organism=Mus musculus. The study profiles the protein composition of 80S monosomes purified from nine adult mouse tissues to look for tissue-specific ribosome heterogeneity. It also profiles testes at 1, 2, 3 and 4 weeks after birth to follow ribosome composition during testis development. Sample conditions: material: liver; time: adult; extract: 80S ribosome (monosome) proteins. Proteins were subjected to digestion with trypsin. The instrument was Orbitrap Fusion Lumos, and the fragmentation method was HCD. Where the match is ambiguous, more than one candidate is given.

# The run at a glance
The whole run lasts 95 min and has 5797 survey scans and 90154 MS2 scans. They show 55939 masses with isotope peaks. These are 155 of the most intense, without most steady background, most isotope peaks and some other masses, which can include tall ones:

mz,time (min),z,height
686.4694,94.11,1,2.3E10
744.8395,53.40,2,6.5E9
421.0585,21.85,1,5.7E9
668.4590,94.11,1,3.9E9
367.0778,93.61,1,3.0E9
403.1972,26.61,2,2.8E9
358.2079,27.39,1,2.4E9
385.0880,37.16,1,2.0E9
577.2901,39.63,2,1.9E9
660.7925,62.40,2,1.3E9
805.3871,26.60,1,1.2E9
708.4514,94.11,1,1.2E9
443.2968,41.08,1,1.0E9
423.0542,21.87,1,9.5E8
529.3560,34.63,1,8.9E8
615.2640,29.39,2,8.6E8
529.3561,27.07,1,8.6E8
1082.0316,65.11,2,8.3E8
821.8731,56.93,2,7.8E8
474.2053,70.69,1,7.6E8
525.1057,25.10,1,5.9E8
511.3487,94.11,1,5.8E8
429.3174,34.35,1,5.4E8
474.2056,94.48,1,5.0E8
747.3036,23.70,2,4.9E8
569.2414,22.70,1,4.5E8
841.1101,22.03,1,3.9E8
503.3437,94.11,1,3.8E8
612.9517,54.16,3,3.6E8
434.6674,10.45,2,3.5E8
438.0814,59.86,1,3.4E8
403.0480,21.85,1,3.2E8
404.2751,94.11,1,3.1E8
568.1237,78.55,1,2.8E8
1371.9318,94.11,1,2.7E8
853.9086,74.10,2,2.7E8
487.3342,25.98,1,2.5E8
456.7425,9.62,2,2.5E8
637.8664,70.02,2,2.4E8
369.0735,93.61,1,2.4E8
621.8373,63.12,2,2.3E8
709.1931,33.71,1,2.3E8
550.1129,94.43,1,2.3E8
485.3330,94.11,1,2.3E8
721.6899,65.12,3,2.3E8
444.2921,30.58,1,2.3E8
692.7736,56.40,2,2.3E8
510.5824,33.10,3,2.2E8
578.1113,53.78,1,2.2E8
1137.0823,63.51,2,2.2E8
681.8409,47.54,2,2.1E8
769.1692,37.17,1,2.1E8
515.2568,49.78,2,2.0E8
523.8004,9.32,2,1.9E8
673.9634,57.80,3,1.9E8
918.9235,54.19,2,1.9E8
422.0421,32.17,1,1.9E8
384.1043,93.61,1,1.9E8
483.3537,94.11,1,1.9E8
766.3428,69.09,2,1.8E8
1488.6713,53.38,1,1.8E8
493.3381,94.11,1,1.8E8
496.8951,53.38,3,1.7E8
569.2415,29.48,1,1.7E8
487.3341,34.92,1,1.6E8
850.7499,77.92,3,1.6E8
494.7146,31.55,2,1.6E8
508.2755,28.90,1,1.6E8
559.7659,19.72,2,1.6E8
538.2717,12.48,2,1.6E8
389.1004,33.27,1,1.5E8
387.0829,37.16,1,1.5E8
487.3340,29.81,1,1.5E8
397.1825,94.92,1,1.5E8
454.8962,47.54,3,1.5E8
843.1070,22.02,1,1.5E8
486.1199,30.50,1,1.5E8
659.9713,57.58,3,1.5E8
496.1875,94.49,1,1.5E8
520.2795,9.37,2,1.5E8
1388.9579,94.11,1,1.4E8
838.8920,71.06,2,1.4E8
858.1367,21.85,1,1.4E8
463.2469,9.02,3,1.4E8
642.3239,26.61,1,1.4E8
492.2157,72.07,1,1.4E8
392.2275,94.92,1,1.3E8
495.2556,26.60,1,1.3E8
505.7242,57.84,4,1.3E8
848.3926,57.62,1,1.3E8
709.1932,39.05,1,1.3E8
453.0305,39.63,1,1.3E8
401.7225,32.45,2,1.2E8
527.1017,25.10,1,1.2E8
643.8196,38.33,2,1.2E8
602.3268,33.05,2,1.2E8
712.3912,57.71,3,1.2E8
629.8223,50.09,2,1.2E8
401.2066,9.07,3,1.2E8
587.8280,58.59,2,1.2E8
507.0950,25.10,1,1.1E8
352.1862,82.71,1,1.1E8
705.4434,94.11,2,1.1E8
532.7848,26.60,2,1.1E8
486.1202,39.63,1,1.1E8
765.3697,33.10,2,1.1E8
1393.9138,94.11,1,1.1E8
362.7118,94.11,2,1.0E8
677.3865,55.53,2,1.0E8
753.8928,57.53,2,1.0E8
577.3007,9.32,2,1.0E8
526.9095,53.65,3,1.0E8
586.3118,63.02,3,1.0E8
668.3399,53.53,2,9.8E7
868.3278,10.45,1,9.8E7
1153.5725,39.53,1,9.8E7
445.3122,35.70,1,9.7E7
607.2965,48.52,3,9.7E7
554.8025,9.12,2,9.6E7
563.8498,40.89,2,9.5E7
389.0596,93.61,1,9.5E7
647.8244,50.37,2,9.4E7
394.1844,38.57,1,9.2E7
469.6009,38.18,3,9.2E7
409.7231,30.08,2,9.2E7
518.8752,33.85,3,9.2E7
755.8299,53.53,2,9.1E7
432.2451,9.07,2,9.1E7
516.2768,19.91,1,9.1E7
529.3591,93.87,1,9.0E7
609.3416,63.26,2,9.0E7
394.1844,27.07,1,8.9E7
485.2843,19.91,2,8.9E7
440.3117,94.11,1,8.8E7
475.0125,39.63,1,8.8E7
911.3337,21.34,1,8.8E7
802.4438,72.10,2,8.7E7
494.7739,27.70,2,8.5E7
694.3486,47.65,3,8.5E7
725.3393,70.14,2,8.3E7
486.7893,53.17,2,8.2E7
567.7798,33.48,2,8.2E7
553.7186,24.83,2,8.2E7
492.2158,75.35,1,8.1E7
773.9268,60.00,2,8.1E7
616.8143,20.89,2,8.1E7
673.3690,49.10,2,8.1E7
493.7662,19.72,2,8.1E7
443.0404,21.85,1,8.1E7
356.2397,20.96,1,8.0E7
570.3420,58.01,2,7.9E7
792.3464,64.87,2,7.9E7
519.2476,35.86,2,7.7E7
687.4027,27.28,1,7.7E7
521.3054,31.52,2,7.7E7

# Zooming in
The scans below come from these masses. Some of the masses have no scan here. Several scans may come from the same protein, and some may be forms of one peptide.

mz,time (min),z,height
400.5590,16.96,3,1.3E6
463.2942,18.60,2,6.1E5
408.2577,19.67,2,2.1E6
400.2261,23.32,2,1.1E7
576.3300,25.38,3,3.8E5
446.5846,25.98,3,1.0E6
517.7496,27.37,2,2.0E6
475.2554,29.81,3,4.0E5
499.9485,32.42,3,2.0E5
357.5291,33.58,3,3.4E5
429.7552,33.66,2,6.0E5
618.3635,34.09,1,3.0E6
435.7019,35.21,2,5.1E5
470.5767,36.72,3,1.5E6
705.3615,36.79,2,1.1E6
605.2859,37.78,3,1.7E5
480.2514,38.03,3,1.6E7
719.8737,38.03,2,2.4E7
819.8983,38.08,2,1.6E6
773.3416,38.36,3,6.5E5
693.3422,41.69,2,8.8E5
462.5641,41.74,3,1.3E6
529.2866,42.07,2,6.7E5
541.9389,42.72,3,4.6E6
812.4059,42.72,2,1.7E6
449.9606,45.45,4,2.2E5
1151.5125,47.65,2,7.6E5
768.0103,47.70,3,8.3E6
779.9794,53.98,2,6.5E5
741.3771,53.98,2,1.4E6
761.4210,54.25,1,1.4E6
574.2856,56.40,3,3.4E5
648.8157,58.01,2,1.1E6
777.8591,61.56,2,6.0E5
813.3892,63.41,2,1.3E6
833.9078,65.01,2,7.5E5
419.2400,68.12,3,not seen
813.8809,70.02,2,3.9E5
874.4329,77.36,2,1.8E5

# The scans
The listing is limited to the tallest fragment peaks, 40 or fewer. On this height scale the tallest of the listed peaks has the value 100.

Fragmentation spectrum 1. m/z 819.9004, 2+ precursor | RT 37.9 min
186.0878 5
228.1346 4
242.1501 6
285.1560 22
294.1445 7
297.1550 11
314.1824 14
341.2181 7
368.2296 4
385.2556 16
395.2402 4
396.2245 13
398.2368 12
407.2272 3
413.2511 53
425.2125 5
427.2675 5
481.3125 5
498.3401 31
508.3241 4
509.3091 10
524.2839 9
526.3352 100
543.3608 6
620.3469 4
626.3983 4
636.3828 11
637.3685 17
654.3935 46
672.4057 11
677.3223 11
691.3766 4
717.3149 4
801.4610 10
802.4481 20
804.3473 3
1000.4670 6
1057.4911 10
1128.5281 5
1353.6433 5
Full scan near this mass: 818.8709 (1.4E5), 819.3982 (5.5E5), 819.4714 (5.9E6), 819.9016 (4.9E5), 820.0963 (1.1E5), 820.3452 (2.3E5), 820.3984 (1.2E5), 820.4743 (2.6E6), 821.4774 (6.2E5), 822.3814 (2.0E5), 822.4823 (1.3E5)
Putative IDs: unassigned
A peptide near this m/z would explain some peaks: VGQPGAAGPVSPMC(cam)PGR (2+), giving b3 285.1560, y6 717.3149, y7 804.3473, y9 1000.4670, y10 1057.4911, y11 1128.5281, y14 1353.6433

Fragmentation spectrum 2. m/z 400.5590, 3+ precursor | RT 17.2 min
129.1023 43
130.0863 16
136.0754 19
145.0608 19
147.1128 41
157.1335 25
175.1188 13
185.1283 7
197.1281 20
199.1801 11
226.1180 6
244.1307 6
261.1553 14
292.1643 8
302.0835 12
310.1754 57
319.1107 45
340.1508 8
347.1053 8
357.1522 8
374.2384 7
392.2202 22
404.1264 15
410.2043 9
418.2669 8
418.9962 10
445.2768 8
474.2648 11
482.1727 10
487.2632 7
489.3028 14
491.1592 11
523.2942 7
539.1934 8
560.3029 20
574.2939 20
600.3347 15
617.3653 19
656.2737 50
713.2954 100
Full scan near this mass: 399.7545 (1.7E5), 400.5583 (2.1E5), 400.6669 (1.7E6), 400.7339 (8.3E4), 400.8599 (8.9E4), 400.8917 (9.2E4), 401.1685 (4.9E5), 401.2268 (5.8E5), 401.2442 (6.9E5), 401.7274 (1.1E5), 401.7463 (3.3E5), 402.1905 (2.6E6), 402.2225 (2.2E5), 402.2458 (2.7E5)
Putative IDs:
#1 GPAHHLLLGER, probability 65%
#2 LANHFSRLNK, probability 15%
#3 another sequence or form, probability 20%
The evidence is split between these peptides.
Assignments (top candidate):
mz,ion
175.1188,y1
226.1180,b3
474.2648,y4
523.2942,y9^2
600.3347,precursor^2

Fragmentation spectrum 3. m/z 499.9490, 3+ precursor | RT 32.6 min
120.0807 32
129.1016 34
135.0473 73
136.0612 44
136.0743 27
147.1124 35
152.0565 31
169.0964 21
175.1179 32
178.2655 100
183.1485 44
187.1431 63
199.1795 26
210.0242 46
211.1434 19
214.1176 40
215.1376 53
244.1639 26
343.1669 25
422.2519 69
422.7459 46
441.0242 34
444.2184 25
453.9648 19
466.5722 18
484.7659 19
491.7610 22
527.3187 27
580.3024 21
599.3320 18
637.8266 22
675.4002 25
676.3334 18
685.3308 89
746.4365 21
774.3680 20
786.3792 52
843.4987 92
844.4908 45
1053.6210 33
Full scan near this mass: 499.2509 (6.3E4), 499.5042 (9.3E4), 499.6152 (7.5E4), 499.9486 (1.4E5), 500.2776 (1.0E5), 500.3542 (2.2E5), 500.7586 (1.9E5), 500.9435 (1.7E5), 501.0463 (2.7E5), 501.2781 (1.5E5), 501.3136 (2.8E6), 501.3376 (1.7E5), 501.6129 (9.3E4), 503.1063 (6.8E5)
Putative IDs:
#1 VNTEPLPAIEKTGK as its M+1 isotope, probability 90%
Assignments:
mz,ion
129.1016,y1-H2O
147.1124,y1
214.1176,b2
422.2519,y8^2
527.3187,y10^2
675.4002,y6
746.4365,y7
843.4987,y8
1053.6210,y10

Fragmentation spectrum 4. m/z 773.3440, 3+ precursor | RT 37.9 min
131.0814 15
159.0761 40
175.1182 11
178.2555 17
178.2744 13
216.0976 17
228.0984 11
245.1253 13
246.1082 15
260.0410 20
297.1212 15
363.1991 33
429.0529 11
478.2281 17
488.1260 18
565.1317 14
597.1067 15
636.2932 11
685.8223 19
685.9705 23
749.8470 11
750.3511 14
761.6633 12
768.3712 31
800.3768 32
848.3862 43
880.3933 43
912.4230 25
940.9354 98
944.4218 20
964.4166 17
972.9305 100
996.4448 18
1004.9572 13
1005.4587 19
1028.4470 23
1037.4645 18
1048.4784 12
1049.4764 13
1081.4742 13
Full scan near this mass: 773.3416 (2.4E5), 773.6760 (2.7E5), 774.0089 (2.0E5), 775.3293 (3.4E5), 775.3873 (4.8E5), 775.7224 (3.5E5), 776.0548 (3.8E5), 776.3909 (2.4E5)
Putative IDs:
#1 TGSQGQC(cam)TQVRVEFM(ox)DDTSR, probability 99%
Assignments:
mz,ion
131.0814,a2
159.0761,b2
175.1182,y1
216.0976,internal SQ
228.0984,b3-H2O
245.1253,y2-NH3
246.1082,b3
363.1991,y3
478.2281,y4
636.2932,y10^2
685.8223,y11^2
749.8470,y12^2
750.3511,y12^2 M+1
768.3712,y13-CH4SO^2
800.3768,y13^2
848.3862,y14-CH4SO^2
880.3933,y14^2
912.4230,y15-CH4SO^2
940.9354,y16-CH4SO^2
944.4218,y15^2
964.4166,y16-NH3^2
972.9305,y16^2
1028.4470,y17-NH3^2

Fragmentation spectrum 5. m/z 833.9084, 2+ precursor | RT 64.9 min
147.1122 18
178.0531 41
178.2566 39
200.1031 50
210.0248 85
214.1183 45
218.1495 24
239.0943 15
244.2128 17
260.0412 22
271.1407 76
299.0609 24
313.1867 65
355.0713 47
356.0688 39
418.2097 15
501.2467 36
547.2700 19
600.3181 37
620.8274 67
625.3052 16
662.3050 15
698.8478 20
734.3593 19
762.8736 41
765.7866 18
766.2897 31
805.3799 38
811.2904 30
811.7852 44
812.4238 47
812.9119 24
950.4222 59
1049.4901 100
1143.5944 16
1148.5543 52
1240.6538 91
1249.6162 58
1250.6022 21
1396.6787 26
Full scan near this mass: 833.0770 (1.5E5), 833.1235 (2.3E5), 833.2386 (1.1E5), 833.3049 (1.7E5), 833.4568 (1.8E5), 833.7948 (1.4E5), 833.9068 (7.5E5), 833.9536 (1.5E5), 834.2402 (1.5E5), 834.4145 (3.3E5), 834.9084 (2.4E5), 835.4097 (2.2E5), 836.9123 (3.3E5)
Putative IDs:
#1 (carb)-VGAFTVVC(cam)KDAEEAK, probability 90%
Assignments:
mz,ion
147.1122,y1
200.1031,b2
218.1495,y2
271.1407,b3
418.2097,b4
501.2467,b5-H2O
547.2700,y5
600.3181,b6-H2O
625.3052,y11^2
662.3050,y6
698.8478,y12^2
734.3593,y13^2
762.8736,y14^2
950.4222,y8
1049.4901,y9
1148.5543,y10
1249.6162,y11
1396.6787,y12

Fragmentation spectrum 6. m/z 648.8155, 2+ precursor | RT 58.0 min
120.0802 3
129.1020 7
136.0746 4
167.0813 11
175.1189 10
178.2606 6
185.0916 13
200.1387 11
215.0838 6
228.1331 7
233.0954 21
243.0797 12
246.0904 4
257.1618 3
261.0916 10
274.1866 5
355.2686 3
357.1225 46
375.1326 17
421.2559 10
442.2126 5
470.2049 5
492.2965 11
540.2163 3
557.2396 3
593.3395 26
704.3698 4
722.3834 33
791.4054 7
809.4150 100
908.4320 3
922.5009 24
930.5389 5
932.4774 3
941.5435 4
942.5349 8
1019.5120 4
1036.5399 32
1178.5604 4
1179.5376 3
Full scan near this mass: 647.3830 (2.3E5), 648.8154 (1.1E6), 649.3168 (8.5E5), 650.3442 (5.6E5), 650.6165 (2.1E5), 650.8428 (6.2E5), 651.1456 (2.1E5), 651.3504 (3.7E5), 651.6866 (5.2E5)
Putative IDs:
#1 EMNLSETAFVR, probability 99%
Assignments:
mz,ion
120.0802,F immonium
175.1189,y1
200.1387,internal NL-CO
228.1331,internal NL
233.0954,a2
243.0797,b2-H2O
246.0904,internal MN
257.1618,y2-NH3
261.0916,b2
274.1866,y2
357.1225,b3-H2O
375.1326,b3
421.2559,y3
470.2049,b4-H2O
492.2965,y4
557.2396,b5-H2O
593.3395,y5
704.3698,y6-H2O
722.3834,y6
791.4054,y7-H2O
809.4150,y7
922.5009,y8
1019.5120,y9-NH3
1036.5399,y9

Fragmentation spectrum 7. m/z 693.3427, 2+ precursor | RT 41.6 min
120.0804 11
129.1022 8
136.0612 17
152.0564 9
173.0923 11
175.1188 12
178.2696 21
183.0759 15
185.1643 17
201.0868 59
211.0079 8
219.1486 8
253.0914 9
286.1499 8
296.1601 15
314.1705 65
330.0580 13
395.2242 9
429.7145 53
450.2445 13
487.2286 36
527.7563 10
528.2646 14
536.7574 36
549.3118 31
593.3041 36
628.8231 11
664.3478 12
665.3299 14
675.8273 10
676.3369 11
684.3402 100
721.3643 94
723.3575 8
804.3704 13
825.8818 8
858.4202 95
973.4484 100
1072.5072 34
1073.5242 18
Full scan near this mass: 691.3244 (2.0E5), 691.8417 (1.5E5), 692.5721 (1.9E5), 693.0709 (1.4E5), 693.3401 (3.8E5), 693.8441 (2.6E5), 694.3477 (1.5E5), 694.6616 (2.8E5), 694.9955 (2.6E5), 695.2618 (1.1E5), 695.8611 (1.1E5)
Putative IDs:
#1 EALVDHGDVFAGR, probability 99%
Assignments:
mz,ion
120.0804,F immonium
173.0923,a2
175.1188,y1
183.0759,b2-H2O
201.0868,b2
253.0914,internal DH
286.1499,y3-NH3
296.1601,b3-H2O
314.1705,b3
395.2242,b4-H2O
429.7145,y8^2
450.2445,y4
487.2286,y9^2
527.7563,y10-H2O^2
528.2646,b5
536.7574,y10^2
549.3118,y5
593.3041,y11^2
628.8231,y12^2
664.3478,y6
665.3299,b6
684.3402,precursor-H2O^2
721.3643,y7
858.4202,y8
973.4484,y9
1072.5072,y10

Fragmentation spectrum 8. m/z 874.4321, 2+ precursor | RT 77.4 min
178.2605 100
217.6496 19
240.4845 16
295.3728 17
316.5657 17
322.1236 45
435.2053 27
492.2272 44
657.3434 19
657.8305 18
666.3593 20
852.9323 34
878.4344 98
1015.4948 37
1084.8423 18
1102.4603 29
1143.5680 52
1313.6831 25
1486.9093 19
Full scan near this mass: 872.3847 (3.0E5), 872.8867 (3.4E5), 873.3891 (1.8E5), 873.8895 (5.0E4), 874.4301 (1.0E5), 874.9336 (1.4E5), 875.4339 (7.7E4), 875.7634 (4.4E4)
Putative IDs:
#1 (carb)-MFLGIQHPDSAVSFR, probability 85%
#2 another sequence or form, probability 15%
Assignments:
mz,ion
322.1236,b2
435.2053,b3
492.2272,b4
657.3434,y12^2
666.3593,y6
878.4344,y8
1015.4948,y9
1143.5680,y10
1313.6831,y12

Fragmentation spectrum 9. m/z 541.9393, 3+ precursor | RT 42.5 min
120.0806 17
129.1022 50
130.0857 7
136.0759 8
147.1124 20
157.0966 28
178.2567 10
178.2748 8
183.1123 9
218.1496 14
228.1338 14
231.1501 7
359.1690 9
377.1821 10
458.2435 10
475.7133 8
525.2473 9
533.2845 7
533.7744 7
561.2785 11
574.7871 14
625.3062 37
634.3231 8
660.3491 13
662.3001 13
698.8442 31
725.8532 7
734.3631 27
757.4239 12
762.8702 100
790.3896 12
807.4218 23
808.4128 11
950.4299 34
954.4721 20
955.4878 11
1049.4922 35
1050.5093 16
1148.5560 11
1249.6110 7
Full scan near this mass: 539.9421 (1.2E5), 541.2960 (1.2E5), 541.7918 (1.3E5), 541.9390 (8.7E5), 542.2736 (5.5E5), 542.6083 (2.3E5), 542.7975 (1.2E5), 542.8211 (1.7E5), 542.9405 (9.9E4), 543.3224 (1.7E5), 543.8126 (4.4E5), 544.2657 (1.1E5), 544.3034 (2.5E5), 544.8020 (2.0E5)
Against scan 5, this peptide measures about 43.01 Da lighter. Recurring here: that scan's y6, y8, y9, y11, y11^2, y12^2, y13^2 and y14^2. Moved by the same mass: scan 5's b2 to 157.0966, b3 to 228.1338.
Putative IDs:
#1 VGAFTVVC(cam)KDAEEAK, probability 99%
Assignments:
mz,ion
120.0806,F immonium
129.1022,a2
130.0857,y1-NH3
147.1124,y1
157.0966,b2
218.1496,y2
228.1338,b3
377.1821,internal GAFT
458.2435,b5-H2O
475.7133,y8^2
525.2473,y9^2
574.7871,b11^2
625.3062,y11^2
662.3001,y6
698.8442,y12^2
725.8532,y13-NH3^2
734.3631,y13^2
762.8702,y14^2
790.3896,y7
950.4299,y8
1049.4922,y9
1148.5560,b11
1249.6110,y11

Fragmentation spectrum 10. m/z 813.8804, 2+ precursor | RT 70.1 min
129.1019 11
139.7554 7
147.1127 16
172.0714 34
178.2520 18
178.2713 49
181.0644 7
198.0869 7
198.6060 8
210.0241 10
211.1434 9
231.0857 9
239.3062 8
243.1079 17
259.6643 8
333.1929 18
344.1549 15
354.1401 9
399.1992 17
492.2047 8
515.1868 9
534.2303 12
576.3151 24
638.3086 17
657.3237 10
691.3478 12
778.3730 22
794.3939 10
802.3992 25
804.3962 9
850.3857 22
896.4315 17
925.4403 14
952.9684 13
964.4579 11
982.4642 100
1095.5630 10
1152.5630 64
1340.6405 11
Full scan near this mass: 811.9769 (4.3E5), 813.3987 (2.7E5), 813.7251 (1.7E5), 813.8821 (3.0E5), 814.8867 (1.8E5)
Putative IDs:
#1 ATNGMGIGFSN(deam)GSVWK, probability 99%
Assignments:
mz,ion
129.1019,y1-H2O
147.1127,y1
172.0714,internal NG
333.1929,y2
344.1549,b4
515.1868,b6-NH3
576.3151,y5
691.3478,y6
778.3730,y7
925.4403,y8
964.4579,y9-H2O
982.4642,y9
1095.5630,y10
1152.5630,y11
1340.6405,y13

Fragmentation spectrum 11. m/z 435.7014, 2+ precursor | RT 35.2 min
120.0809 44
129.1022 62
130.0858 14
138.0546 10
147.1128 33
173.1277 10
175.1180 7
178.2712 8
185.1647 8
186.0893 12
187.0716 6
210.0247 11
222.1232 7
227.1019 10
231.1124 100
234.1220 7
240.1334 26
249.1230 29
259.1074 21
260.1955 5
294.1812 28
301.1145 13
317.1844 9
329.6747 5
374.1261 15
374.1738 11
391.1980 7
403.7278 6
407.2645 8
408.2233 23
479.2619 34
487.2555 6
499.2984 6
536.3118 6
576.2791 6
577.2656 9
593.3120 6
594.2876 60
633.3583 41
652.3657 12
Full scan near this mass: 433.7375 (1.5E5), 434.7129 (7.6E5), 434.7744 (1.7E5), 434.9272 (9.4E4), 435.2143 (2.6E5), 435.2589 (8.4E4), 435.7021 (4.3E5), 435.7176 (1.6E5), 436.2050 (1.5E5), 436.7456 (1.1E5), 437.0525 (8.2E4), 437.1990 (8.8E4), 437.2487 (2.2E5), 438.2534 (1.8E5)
Putative IDs:
#1 EFDANFK, probability 99%
Assignments:
mz,ion
120.0809,F immonium
129.1022,y1-H2O
130.0858,y1-NH3
147.1128,y1
187.0716,internal DA
240.1334,y4^2
249.1230,a2
259.1074,b2-H2O
294.1812,y2
301.1145,internal DAN
391.1980,y3-NH3
408.2233,y3
479.2619,y4
576.2791,y5-H2O
577.2656,y5-NH3
594.2876,y5

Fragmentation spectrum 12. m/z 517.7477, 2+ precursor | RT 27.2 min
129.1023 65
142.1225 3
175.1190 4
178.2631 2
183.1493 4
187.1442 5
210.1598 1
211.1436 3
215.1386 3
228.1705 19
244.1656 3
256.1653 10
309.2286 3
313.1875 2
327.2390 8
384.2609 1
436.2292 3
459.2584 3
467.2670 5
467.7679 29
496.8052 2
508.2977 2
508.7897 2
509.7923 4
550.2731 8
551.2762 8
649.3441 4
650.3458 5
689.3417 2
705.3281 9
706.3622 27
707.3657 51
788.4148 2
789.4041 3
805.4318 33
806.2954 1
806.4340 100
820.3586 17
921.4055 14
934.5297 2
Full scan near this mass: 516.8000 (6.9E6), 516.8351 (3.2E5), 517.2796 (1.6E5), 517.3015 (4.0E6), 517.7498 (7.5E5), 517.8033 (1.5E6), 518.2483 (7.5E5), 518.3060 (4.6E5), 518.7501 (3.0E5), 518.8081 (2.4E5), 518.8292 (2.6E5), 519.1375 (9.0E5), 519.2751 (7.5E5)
Putative IDs:
#1 ITDWNTER, probability 90%
Assignments:
mz,ion
175.1190,y1
187.1442,a2
215.1386,b2
705.3281,y5
820.3586,y6
921.4055,y7
Probably co-isolated: VKVGVNGFGR (2+), giving b2 228.1705, b3 327.2390, b4 384.2609, y4 436.2292, y5 550.2731, y6 649.3441, y7 706.3622, y8 805.4318

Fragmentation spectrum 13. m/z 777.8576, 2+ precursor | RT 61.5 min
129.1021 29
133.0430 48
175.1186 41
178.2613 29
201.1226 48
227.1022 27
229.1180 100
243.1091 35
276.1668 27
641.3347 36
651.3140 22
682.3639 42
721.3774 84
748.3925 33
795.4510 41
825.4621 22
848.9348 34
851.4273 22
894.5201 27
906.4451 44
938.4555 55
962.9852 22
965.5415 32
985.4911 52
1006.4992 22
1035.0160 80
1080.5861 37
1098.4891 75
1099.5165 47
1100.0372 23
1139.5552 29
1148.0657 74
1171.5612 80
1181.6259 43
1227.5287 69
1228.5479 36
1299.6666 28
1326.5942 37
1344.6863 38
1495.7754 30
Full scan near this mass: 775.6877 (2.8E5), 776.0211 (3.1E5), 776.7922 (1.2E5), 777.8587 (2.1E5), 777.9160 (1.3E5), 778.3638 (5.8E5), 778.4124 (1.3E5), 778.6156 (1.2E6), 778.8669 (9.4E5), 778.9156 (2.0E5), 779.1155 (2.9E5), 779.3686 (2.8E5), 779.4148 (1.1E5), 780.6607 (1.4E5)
Putative IDs:
#1 VEVEC(cam)SSLEEAFR, probability 99%
Assignments:
mz,ion
133.0430,C(cam) immonium
175.1186,y1
201.1226,a2
229.1180,b2
651.3140,y5
851.4273,y7
938.4555,y8
1098.4891,y9
1227.5287,y10
1326.5942,y11

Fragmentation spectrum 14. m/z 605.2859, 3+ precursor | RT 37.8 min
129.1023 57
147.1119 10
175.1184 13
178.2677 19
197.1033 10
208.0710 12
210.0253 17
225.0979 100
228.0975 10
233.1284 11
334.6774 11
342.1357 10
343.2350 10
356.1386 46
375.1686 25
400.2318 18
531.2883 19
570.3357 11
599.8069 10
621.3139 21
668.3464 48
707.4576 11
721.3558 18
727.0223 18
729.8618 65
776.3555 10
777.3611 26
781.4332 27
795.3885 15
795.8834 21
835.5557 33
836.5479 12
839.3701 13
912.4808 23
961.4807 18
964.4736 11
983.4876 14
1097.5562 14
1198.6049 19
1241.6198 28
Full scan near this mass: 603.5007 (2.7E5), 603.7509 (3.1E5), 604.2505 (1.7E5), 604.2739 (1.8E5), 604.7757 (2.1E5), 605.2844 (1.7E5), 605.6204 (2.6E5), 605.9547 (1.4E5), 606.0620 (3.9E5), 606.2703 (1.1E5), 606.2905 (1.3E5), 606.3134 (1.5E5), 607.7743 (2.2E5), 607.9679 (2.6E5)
Putative IDs:
#1 SHMPYTNAMIHEVQR, probability 99%
Assignments:
mz,ion
175.1184,y1
197.1033,a2
225.0979,b2
334.6774,y5^2
356.1386,b3
531.2883,y4
599.8069,y10^2
668.3464,y5
721.3558,y12-NH3^2
729.8618,y12^2
781.4332,y6
795.3885,y13^2
795.8834,y13^2 M+1
912.4808,y7
1097.5562,y9
1198.6049,y10

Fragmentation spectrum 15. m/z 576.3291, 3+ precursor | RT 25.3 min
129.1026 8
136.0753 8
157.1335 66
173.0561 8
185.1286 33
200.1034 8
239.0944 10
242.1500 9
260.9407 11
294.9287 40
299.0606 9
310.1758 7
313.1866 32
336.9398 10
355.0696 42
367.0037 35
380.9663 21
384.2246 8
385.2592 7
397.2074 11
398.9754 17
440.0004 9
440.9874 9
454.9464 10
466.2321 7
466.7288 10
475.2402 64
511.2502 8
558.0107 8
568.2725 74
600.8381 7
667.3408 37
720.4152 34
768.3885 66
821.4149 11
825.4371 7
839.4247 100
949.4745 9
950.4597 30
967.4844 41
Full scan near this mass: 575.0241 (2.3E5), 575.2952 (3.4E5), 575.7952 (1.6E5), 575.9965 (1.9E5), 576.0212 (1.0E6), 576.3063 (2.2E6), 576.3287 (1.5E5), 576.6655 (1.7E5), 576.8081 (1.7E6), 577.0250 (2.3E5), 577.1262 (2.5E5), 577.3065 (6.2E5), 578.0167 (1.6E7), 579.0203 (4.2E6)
Putative IDs:
#1 VAEVKGPAHHLLLGER as its M+1 isotope, probability 40%
#2 another sequence or form, probability 60%
Assignments: none made

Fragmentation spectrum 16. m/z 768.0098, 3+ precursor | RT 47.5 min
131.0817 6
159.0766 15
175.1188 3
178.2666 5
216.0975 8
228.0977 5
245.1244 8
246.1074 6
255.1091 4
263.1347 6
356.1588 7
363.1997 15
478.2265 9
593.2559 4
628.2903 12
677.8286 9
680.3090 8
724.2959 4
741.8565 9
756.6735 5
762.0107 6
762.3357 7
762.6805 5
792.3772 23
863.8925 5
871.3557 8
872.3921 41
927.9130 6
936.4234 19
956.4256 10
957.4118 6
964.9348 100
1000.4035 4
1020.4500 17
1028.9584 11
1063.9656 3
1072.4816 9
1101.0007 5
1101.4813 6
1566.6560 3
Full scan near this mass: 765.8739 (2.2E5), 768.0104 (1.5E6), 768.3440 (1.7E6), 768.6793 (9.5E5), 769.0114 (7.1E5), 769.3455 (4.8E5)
Relative to scan 4, this peptide measures about 16.00 Da lighter. Shared peaks include that scan's b2, b3, y1, y3 and y4. Moved by the same mass, divided by the ion's charge: scan 4's y10^2 to 628.2903, y11^2 to 677.8286, y12^2 to 741.8565, y13^2 to 792.3772, y14^2 to 872.3921.
Putative IDs:
#1 TGSQGQC(cam)TQVRVEFMDDTSR, probability 99%
Assignments:
mz,ion
131.0817,a2
159.0766,b2
175.1188,y1
216.0975,internal SQ
228.0977,b3-H2O
245.1244,y2-NH3
246.1074,b3
356.1588,b4-H2O
363.1997,y3
478.2265,y4
593.2559,y5
628.2903,y10^2
677.8286,y11^2
724.2959,y6
741.8565,y12^2
762.0107,precursor-H2O^3
762.3357,precursor-NH3^3
792.3772,y13^2
863.8925,y14-NH3^2
871.3557,y7
872.3921,y14^2
927.9130,y15-NH3^2
936.4234,y15^2
956.4256,y16-NH3^2
964.9348,y16^2
1000.4035,y8
1020.4500,y17-NH3^2
1028.9584,y17^2
1063.9656,y18-NH3^2
1072.4816,y18^2
1101.0007,y19^2

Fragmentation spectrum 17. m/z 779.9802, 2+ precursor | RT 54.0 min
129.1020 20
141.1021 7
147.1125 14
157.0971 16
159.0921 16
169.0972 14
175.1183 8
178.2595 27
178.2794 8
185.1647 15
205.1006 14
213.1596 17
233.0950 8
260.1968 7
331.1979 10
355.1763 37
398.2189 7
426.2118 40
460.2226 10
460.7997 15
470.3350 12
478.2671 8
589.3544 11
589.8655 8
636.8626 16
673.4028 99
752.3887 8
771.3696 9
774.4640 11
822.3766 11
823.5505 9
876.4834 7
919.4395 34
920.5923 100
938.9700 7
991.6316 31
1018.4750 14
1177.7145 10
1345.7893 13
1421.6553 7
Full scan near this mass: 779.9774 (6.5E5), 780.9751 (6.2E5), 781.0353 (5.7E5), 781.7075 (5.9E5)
Putative IDs:
#1 IVPAWAPPKQPILK as its M+1 isotope, probability 99%
Assignments:
mz,ion
129.1020,y1-H2O
141.1021,internal PA-CO
147.1125,y1
159.0921,W immonium
169.0972,internal PA
185.1647,a2
213.1596,b2
260.1968,y2
355.1763,internal PAW
426.2118,internal PAWA
460.7997,y8^2
470.3350,y4
589.3544,y10^2
673.4028,y12^2
920.5923,y8
991.6316,y9
1177.7145,y10
1345.7893,y12

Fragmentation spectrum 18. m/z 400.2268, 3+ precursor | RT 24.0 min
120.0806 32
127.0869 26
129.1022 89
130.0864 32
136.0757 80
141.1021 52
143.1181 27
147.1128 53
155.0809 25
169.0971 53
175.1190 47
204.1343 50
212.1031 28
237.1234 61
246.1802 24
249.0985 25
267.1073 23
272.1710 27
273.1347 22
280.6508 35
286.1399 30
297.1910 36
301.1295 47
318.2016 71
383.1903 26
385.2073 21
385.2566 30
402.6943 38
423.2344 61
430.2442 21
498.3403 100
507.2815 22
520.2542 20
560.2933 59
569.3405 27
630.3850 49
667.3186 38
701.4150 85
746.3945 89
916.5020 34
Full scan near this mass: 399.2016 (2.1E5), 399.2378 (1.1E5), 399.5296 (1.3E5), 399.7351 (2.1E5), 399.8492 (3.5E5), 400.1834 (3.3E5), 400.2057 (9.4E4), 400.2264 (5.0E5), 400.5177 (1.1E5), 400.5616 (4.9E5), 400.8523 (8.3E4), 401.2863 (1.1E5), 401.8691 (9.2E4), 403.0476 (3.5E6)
Putative IDs:
#1 KGPGISVHFTR, probability 99%
Assignments:
mz,ion
120.0806,F immonium
169.0971,b2-NH3
175.1190,y1
212.1031,internal GPG
280.6508,y4^2
423.2344,y3
430.2442,y7^2
507.2815,y9^2
560.2933,y4
746.3945,y6
916.5020,y8

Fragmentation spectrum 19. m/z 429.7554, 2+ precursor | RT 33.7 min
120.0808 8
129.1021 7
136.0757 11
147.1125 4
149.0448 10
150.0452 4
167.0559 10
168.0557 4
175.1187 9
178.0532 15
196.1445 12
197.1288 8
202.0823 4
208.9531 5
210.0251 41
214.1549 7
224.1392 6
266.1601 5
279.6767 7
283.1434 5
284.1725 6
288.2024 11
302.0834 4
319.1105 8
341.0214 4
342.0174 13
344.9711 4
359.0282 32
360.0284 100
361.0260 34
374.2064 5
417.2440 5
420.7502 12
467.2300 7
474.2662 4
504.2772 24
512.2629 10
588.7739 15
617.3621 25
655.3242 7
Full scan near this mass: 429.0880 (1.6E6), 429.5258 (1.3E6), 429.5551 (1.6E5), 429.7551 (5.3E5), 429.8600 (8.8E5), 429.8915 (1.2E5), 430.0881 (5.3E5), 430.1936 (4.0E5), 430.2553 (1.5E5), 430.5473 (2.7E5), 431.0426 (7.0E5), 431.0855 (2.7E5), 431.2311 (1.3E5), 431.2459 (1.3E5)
Putative IDs:
#1 QIISELR, probability 99%
Assignments:
mz,ion
175.1187,y1
214.1549,a2
224.1392,b2-H2O
288.2024,y2
417.2440,y3
420.7502,precursor-H2O^2
504.2772,y4
617.3621,y5

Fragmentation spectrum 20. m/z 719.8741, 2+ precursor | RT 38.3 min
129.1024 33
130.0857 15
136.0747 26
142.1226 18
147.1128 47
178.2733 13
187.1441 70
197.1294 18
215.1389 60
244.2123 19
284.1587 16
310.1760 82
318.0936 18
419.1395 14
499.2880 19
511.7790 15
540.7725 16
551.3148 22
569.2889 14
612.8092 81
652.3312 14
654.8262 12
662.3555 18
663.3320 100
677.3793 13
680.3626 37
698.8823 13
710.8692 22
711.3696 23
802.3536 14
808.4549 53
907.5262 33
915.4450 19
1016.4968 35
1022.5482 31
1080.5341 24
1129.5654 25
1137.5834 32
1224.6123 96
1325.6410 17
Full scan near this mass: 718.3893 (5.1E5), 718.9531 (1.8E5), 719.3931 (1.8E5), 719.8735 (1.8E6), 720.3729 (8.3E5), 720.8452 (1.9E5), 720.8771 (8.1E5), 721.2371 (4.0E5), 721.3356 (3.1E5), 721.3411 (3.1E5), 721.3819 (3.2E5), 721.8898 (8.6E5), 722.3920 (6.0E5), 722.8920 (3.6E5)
Putative IDs:
#1 LTSDDVKEQIYK, probability 99%
Assignments:
mz,ion
129.1024,y1-H2O
130.0857,y1-NH3
136.0747,Y immonium
147.1128,y1
187.1441,a2
197.1294,b2-H2O
215.1389,b2
284.1587,b3-H2O
310.1760,y2
318.0936,internal SDD
419.1395,internal TSDD
499.2880,internal KEQI
511.7790,y8^2
551.3148,y4
569.2889,y9^2
612.8092,y10^2
654.8262,y11-NH3^2
662.3555,y5-H2O
663.3320,y11^2
680.3626,y5
710.8692,precursor-H2O^2
711.3696,precursor-NH3^2
808.4549,y6
907.5262,y7
1016.4968,b9
1022.5482,y8
1129.5654,b10
1137.5834,y9
1224.6123,y10
1325.6410,y11

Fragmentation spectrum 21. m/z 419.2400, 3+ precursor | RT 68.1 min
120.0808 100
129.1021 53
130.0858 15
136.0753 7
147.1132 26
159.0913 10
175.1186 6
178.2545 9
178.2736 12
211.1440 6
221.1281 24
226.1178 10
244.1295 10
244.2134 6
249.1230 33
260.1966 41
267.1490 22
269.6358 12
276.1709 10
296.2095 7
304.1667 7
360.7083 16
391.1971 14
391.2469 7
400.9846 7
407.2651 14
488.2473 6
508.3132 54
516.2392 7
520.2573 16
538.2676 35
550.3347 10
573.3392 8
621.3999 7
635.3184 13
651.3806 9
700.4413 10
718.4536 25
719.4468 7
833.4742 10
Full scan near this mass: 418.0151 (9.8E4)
Putative IDs:
#1 FFKDPLTFLK, probability 99%
Assignments:
mz,ion
120.0808,F immonium
129.1021,y1-H2O
130.0858,y1-NH3
147.1132,y1
211.1440,internal PL
221.1281,internal TF-CO
244.1295,internal KD
249.1230,internal TF
260.1966,y2
267.1490,a2
269.6358,b4^2
276.1709,internal FK
391.1971,internal FKD
407.2651,y3
488.2473,internal FKDP
508.3132,y4
520.2573,b4-H2O
538.2676,b4
621.3999,y5
635.3184,b5
700.4413,y6-H2O
718.4536,y6
833.4742,y7

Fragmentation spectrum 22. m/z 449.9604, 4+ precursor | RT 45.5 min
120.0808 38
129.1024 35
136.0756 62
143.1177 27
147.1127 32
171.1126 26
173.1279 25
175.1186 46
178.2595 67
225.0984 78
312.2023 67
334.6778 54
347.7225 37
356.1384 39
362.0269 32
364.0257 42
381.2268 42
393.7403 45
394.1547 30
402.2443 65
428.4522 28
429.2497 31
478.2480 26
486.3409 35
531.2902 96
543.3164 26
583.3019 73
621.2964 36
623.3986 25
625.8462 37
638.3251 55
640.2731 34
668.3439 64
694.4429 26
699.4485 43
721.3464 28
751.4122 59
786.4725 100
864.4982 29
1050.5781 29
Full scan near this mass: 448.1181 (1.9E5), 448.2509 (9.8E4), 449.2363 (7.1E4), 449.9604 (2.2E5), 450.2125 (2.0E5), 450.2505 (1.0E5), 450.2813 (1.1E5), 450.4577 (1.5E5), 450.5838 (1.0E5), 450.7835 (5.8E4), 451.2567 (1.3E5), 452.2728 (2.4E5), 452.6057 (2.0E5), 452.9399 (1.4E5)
Putative IDs:
#1 SHMPYTN(-nh3)AMIHEVQR, probability 35%
#2 another sequence or form, probability 65%
Assignments:
mz,ion
136.0756,Y immonium
175.1186,y1
225.0984,b2
334.6778,y5^2
356.1384,b3
402.2443,y3
531.2902,y4
668.3439,y5
721.3464,y12^2

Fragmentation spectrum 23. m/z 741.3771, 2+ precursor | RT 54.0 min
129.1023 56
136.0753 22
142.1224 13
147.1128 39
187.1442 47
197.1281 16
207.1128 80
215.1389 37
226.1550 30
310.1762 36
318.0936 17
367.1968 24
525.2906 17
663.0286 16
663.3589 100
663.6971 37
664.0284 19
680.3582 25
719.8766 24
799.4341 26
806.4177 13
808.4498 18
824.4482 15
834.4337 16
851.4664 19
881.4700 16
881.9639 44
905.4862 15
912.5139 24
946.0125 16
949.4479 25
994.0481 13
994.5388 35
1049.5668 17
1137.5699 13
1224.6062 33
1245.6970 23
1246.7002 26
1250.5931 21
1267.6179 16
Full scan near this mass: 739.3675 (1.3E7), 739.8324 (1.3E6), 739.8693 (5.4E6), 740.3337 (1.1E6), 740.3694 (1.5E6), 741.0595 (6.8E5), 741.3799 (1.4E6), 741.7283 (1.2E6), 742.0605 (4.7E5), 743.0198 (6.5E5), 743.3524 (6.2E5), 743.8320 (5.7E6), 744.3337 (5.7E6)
Putative IDs:
#1 LTSDDVK(carb)EQIYK, probability 40%
#2 another sequence or form, probability 60%
Assignments:
mz,ion
129.1023,y1-H2O
136.0753,Y immonium
147.1128,y1
187.1442,a2
197.1281,b2-H2O
215.1389,b2
310.1762,y2
318.0936,internal SDD
680.3582,y5
834.4337,y6-NH3
851.4664,y6
1250.5931,y10-NH3
1267.6179,y10

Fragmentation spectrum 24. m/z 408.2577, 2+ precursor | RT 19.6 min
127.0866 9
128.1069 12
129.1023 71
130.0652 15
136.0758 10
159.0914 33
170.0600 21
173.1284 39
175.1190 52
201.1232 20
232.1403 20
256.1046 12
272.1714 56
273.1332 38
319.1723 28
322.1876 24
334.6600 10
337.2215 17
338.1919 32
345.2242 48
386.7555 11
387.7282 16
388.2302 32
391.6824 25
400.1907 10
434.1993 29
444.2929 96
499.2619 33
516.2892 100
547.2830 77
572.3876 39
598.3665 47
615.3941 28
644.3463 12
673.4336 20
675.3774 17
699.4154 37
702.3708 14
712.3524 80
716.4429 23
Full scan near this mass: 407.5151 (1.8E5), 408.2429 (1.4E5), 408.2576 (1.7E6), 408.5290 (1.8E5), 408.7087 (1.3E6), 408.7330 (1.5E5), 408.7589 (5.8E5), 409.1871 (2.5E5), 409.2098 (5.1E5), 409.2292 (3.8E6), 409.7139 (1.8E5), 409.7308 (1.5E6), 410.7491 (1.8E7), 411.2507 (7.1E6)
Putative IDs:
#1 VTK(carb)VLGR, probability 55%
#2 (carb)-VTKVLGR, probability 35%
Positional isomers that this scan does not fully resolve.
Assignments (top candidate):
mz,ion
173.1284,a2
175.1190,y1
201.1232,b2
232.1403,y2
345.2242,y3
444.2929,y4
598.3665,y5-NH3
615.3941,y5
699.4154,y6-NH3
716.4429,y6

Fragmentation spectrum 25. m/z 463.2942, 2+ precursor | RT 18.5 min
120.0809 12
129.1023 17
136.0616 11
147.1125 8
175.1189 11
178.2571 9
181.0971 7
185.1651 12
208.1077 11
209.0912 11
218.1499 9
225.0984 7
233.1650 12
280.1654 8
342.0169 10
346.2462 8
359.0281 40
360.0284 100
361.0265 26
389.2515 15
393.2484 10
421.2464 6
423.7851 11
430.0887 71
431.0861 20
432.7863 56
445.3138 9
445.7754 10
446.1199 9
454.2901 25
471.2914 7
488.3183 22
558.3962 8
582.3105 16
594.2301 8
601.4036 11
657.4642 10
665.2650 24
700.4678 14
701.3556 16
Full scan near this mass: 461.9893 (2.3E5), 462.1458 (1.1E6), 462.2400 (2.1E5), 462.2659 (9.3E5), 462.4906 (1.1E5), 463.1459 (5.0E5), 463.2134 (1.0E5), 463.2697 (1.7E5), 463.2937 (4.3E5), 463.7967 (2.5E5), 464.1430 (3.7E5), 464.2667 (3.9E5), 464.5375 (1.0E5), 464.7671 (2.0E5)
Putative IDs:
#1 QPVIVK(carb)AK, probability 90%
Assignments:
mz,ion
129.1023,y1-H2O
147.1125,y1
208.1077,b2-H2O
209.0912,b2-NH3
218.1499,y2
389.2515,y3
421.2464,b4-NH3
454.2901,precursor-H2O^2
471.2914,y4-NH3
488.3183,y4
601.4036,y5
700.4678,y6

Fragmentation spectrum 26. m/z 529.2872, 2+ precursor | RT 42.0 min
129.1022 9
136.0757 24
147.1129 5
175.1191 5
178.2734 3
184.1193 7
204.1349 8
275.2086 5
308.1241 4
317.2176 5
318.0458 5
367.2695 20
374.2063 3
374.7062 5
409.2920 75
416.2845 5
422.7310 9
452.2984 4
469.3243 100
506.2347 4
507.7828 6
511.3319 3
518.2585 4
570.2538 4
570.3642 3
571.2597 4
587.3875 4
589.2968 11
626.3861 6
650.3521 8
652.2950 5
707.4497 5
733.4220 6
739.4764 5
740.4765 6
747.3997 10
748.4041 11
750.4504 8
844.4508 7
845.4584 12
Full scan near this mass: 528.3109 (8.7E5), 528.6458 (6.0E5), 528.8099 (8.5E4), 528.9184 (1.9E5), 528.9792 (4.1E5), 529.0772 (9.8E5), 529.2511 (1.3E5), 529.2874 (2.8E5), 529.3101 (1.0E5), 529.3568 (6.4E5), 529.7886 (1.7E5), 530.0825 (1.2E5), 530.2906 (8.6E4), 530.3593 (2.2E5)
Putative IDs:
#1 SGYYK(carb)VLGK, probability 75%
#2 another sequence or form, probability 25%
Assignments:
mz,ion
129.1022,y1-H2O
136.0757,Y immonium
147.1129,y1
204.1349,y2
308.1241,b3
317.2176,y3
416.2845,y4
570.3642,y5-NH3
587.3875,y5
733.4220,y6-NH3
750.4504,y6

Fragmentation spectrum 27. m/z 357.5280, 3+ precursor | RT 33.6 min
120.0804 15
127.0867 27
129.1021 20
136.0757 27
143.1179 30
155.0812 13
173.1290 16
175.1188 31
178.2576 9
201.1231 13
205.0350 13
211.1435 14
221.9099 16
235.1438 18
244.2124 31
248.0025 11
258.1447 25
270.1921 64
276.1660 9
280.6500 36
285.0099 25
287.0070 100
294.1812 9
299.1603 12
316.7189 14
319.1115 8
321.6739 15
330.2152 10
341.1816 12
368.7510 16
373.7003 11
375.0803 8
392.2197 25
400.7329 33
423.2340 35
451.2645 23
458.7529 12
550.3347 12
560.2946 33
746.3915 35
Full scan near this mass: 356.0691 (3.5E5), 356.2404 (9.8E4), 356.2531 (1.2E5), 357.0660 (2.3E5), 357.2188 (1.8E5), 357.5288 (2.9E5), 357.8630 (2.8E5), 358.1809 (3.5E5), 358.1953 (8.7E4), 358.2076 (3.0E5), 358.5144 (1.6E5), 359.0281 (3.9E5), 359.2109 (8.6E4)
Relative to scan 18, the neutral mass is about 128.10 Da lighter. Shared peaks include scan 18's y1, y3, y4, y4^2 and y6.
Putative IDs:
#1 GPGISVHFTR, probability 99%
Assignments:
mz,ion
120.0804,F immonium
127.0867,a2
155.0812,b2
175.1188,y1
258.1447,internal GIS
276.1660,y2
280.6500,y4^2
321.6739,y5-NH3^2
373.7003,y6^2
423.2340,y3
458.7529,y8^2
560.2946,y4
746.3915,y6

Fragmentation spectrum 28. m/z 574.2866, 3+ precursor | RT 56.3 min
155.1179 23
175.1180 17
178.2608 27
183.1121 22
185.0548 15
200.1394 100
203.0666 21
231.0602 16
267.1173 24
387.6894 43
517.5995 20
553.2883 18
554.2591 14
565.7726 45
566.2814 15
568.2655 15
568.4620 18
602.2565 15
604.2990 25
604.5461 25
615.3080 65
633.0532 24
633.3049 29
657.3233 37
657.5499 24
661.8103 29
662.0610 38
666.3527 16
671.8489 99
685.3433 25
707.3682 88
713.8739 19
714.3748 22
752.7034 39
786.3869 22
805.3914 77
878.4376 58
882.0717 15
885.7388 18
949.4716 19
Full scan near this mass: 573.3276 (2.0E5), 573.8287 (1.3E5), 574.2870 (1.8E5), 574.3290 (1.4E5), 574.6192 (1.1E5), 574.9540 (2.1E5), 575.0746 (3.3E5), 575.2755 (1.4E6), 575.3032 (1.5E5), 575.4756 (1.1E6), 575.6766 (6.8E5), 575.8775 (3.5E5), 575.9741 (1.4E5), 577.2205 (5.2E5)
Putative IDs:
#1 M(ox)FLGIQHPDSAVSFR, probability 90%
Assignments:
mz,ion
175.1180,y1
267.1173,a2
657.3233,y12^2
666.3527,y6
713.8739,y13^2
714.3748,y13^2 M+1
878.4376,y8

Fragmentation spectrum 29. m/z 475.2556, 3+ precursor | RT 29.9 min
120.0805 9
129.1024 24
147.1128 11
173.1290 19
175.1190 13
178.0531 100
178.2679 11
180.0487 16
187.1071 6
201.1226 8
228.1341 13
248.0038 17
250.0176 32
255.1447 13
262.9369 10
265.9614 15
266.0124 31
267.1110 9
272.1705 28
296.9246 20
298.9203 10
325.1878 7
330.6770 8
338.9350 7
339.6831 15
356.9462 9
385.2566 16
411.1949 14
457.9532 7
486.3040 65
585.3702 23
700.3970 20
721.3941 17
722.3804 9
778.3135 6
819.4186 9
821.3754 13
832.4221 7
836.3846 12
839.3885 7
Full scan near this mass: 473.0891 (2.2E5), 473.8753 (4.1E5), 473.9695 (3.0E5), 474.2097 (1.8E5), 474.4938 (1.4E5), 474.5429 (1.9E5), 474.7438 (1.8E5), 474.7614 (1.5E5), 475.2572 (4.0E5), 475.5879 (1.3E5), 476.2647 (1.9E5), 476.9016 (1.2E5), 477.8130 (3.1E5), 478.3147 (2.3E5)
Putative IDs:
#1 EHKESLDVTIPR, probability 99%
Assignments:
mz,ion
175.1190,y1
255.1447,y2-NH3
267.1110,b2
272.1705,y2
385.2566,y3
411.1949,b7-H2O^2
486.3040,y4
585.3702,y5
700.3970,y6
821.3754,b7-H2O
839.3885,b7

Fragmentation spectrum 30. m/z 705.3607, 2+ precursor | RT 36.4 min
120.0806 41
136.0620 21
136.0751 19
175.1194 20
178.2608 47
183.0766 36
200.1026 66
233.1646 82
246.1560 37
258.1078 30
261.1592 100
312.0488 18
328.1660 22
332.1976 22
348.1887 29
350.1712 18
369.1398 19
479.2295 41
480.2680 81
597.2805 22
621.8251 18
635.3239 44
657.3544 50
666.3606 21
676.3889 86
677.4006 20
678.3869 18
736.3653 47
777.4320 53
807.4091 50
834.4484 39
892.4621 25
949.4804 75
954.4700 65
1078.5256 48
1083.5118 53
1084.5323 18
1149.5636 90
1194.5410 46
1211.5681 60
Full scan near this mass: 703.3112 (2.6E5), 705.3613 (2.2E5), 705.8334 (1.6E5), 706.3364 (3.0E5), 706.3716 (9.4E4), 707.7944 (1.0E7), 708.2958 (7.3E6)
Putative IDs:
#1 LFAEGDTPVPHAR, probability 99%
Assignments:
mz,ion
120.0806,F immonium
175.1194,y1
233.1646,a2
246.1560,y2
258.1078,internal AEG
261.1592,b2
332.1976,b3
480.2680,y4
676.3889,y6
777.4320,y7
892.4621,y8
949.4804,y9
1078.5256,y10
1149.5636,y11
Probably co-isolated: AQQEFATGVMSNK (2+), giving b2 200.1026, y3 348.1887, y4 479.2295, y7 736.3653, y9 954.4700, y10 1083.5118, y11 1211.5681

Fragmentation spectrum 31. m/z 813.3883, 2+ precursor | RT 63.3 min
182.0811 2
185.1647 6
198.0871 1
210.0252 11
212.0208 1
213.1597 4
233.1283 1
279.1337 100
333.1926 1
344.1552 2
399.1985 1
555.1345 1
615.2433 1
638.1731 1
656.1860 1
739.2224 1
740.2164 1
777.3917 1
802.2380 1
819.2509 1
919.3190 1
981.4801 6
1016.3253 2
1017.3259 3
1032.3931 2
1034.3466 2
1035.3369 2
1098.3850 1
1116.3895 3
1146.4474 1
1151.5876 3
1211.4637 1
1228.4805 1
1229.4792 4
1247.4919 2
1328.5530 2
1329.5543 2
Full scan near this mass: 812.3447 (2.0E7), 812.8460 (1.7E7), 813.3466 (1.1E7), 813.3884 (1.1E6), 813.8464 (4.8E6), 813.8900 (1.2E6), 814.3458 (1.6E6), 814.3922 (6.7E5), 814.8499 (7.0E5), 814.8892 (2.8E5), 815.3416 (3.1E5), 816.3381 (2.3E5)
Compared with scan 10, this peptide measures about 0.98 Da lighter. Shared peaks include scan 10's b4 and y2. Shifted by that mass: that scan's y7 to 777.3917, y9 to 981.4801, y11 to 1151.5876.
Putative IDs:
#1 ATNGMGIGFSNGSVWK, probability 90%
Assignments:
mz,ion
333.1926,y2
344.1552,b4
777.3917,y7
981.4801,y9
1151.5876,y11

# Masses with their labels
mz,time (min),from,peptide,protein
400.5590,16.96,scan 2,GPAHHLLLGER (uncertain),"Qprt, if the peptide is right"
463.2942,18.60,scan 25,QPVIVK(carb)AK,Rpl27a
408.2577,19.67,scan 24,VTK(carb)VLGR (site uncertain),Rps28
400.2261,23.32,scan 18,KGPGISVHFTR,Cyp7b1
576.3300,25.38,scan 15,VAEVKGPAHHLLLGER as its M+1 isotope (only a guess),"Qprt, if the peptide is right"
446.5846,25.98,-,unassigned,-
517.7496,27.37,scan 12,ITDWNTER,Cyp7b1
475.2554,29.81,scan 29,EHKESLDVTIPR,Cyp2c54
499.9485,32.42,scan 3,VNTEPLPAIEKTGK as its M+1 isotope,Pbld2 (or a close relative)
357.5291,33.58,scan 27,GPGISVHFTR,Cyp7b1
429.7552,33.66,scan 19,QIISELR,Cyp7b1
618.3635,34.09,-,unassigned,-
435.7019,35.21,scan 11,EFDANFK,Mrpl45
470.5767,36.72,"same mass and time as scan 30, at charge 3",LFAEGDTPVPHAR,Qprt
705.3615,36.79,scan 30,LFAEGDTPVPHAR,Qprt
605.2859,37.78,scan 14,SHMPYTNAMIHEVQR,Cyp2c54
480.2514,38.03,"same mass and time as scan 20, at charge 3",LTSDDVKEQIYK,Rps13
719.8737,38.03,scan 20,LTSDDVKEQIYK,Rps13
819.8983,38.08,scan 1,unassigned,-
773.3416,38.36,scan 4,TGSQGQC(cam)TQVRVEFM(ox)DDTSR,Rps28
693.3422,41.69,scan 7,EALVDHGDVFAGR,Cyp2c54
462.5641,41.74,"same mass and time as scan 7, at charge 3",EALVDHGDVFAGR,Cyp2c54
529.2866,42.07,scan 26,SGYYK(carb)VLGK (uncertain),"Rpl27a, if the peptide is right"
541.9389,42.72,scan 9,VGAFTVVC(cam)KDAEEAK,Got2
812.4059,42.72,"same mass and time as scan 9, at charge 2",VGAFTVVC(cam)KDAEEAK,Got2
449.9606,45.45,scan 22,SHMPYTN(-nh3)AMIHEVQR (only a guess),"Cyp2c54, if the peptide is right"
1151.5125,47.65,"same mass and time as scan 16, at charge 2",TGSQGQC(cam)TQVRVEFMDDTSR,Rps28
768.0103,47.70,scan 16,TGSQGQC(cam)TQVRVEFMDDTSR,Rps28
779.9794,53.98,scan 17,IVPAWAPPKQPILK as its M+1 isotope,Mrpl45
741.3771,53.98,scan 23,LTSDDVK(carb)EQIYK (only a guess),"Rps13, if the peptide is right"
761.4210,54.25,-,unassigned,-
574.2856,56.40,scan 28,M(ox)FLGIQHPDSAVSFR,Cyp7b1
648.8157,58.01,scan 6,EMNLSETAFVR,Pbld2
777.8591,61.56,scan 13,VEVEC(cam)SSLEEAFR,Qprt
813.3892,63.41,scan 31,ATNGMGIGFSNGSVWK,Cyp2c54
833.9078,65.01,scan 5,(carb)-VGAFTVVC(cam)KDAEEAK,Got2
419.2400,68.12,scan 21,FFKDPLTFLK,Cyp7b1
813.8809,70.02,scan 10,ATNGMGIGFSN(deam)GSVWK,Cyp2c54
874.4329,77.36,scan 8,(carb)-MFLGIQHPDSAVSFR,Cyp7b1

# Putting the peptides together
- Scans 3 and 6: 2 peptides of Phenazine biosynthesis-like domain-containing protein 2 (Pbld2, Q9CXN7). These scans cover residues 41-51 and 179-192 of its 288 residues. 1 of the peptides could also come from a close relative.
- Scans 4, 16 and 24: 2 peptides of Small ribosomal subunit protein eS28 (Rps28, P62858). These scans cover residues 14-40 of its 69 residues.
- Scans 7, 10, 14, 29 and 31: 4 peptides of Cytochrome P450 2C54 (Cyp2c54, Q6XVG2). These scans cover residues 85-97, 106-121, 250-261 and 343-357 of its 490 residues. Scan 22 may belong here too.
- Scans 8, 12, 18, 19, 21, 27 and 28: 6 peptides of Cytochrome P450 7B1 (Cyp7b1, Q60991). These scans cover residues 60-69, 170-177, 205-211, 331-341 and 485-499 of its 507 residues.
- Scans 11 and 17: 2 peptides of Large ribosomal subunit protein mL45 (Mrpl45, Q9D0Q7). These scans cover residues 127-133 and 265-278 of its 306 residues.
- Scans 13 and 30: 2 peptides of Nicotinate-nucleotide pyrophosphorylase [carboxylating] (Qprt, Q91X91). These scans cover residues 198-210 and 285-297 of its 299 residues. Scans 2 and 15 may belong here too.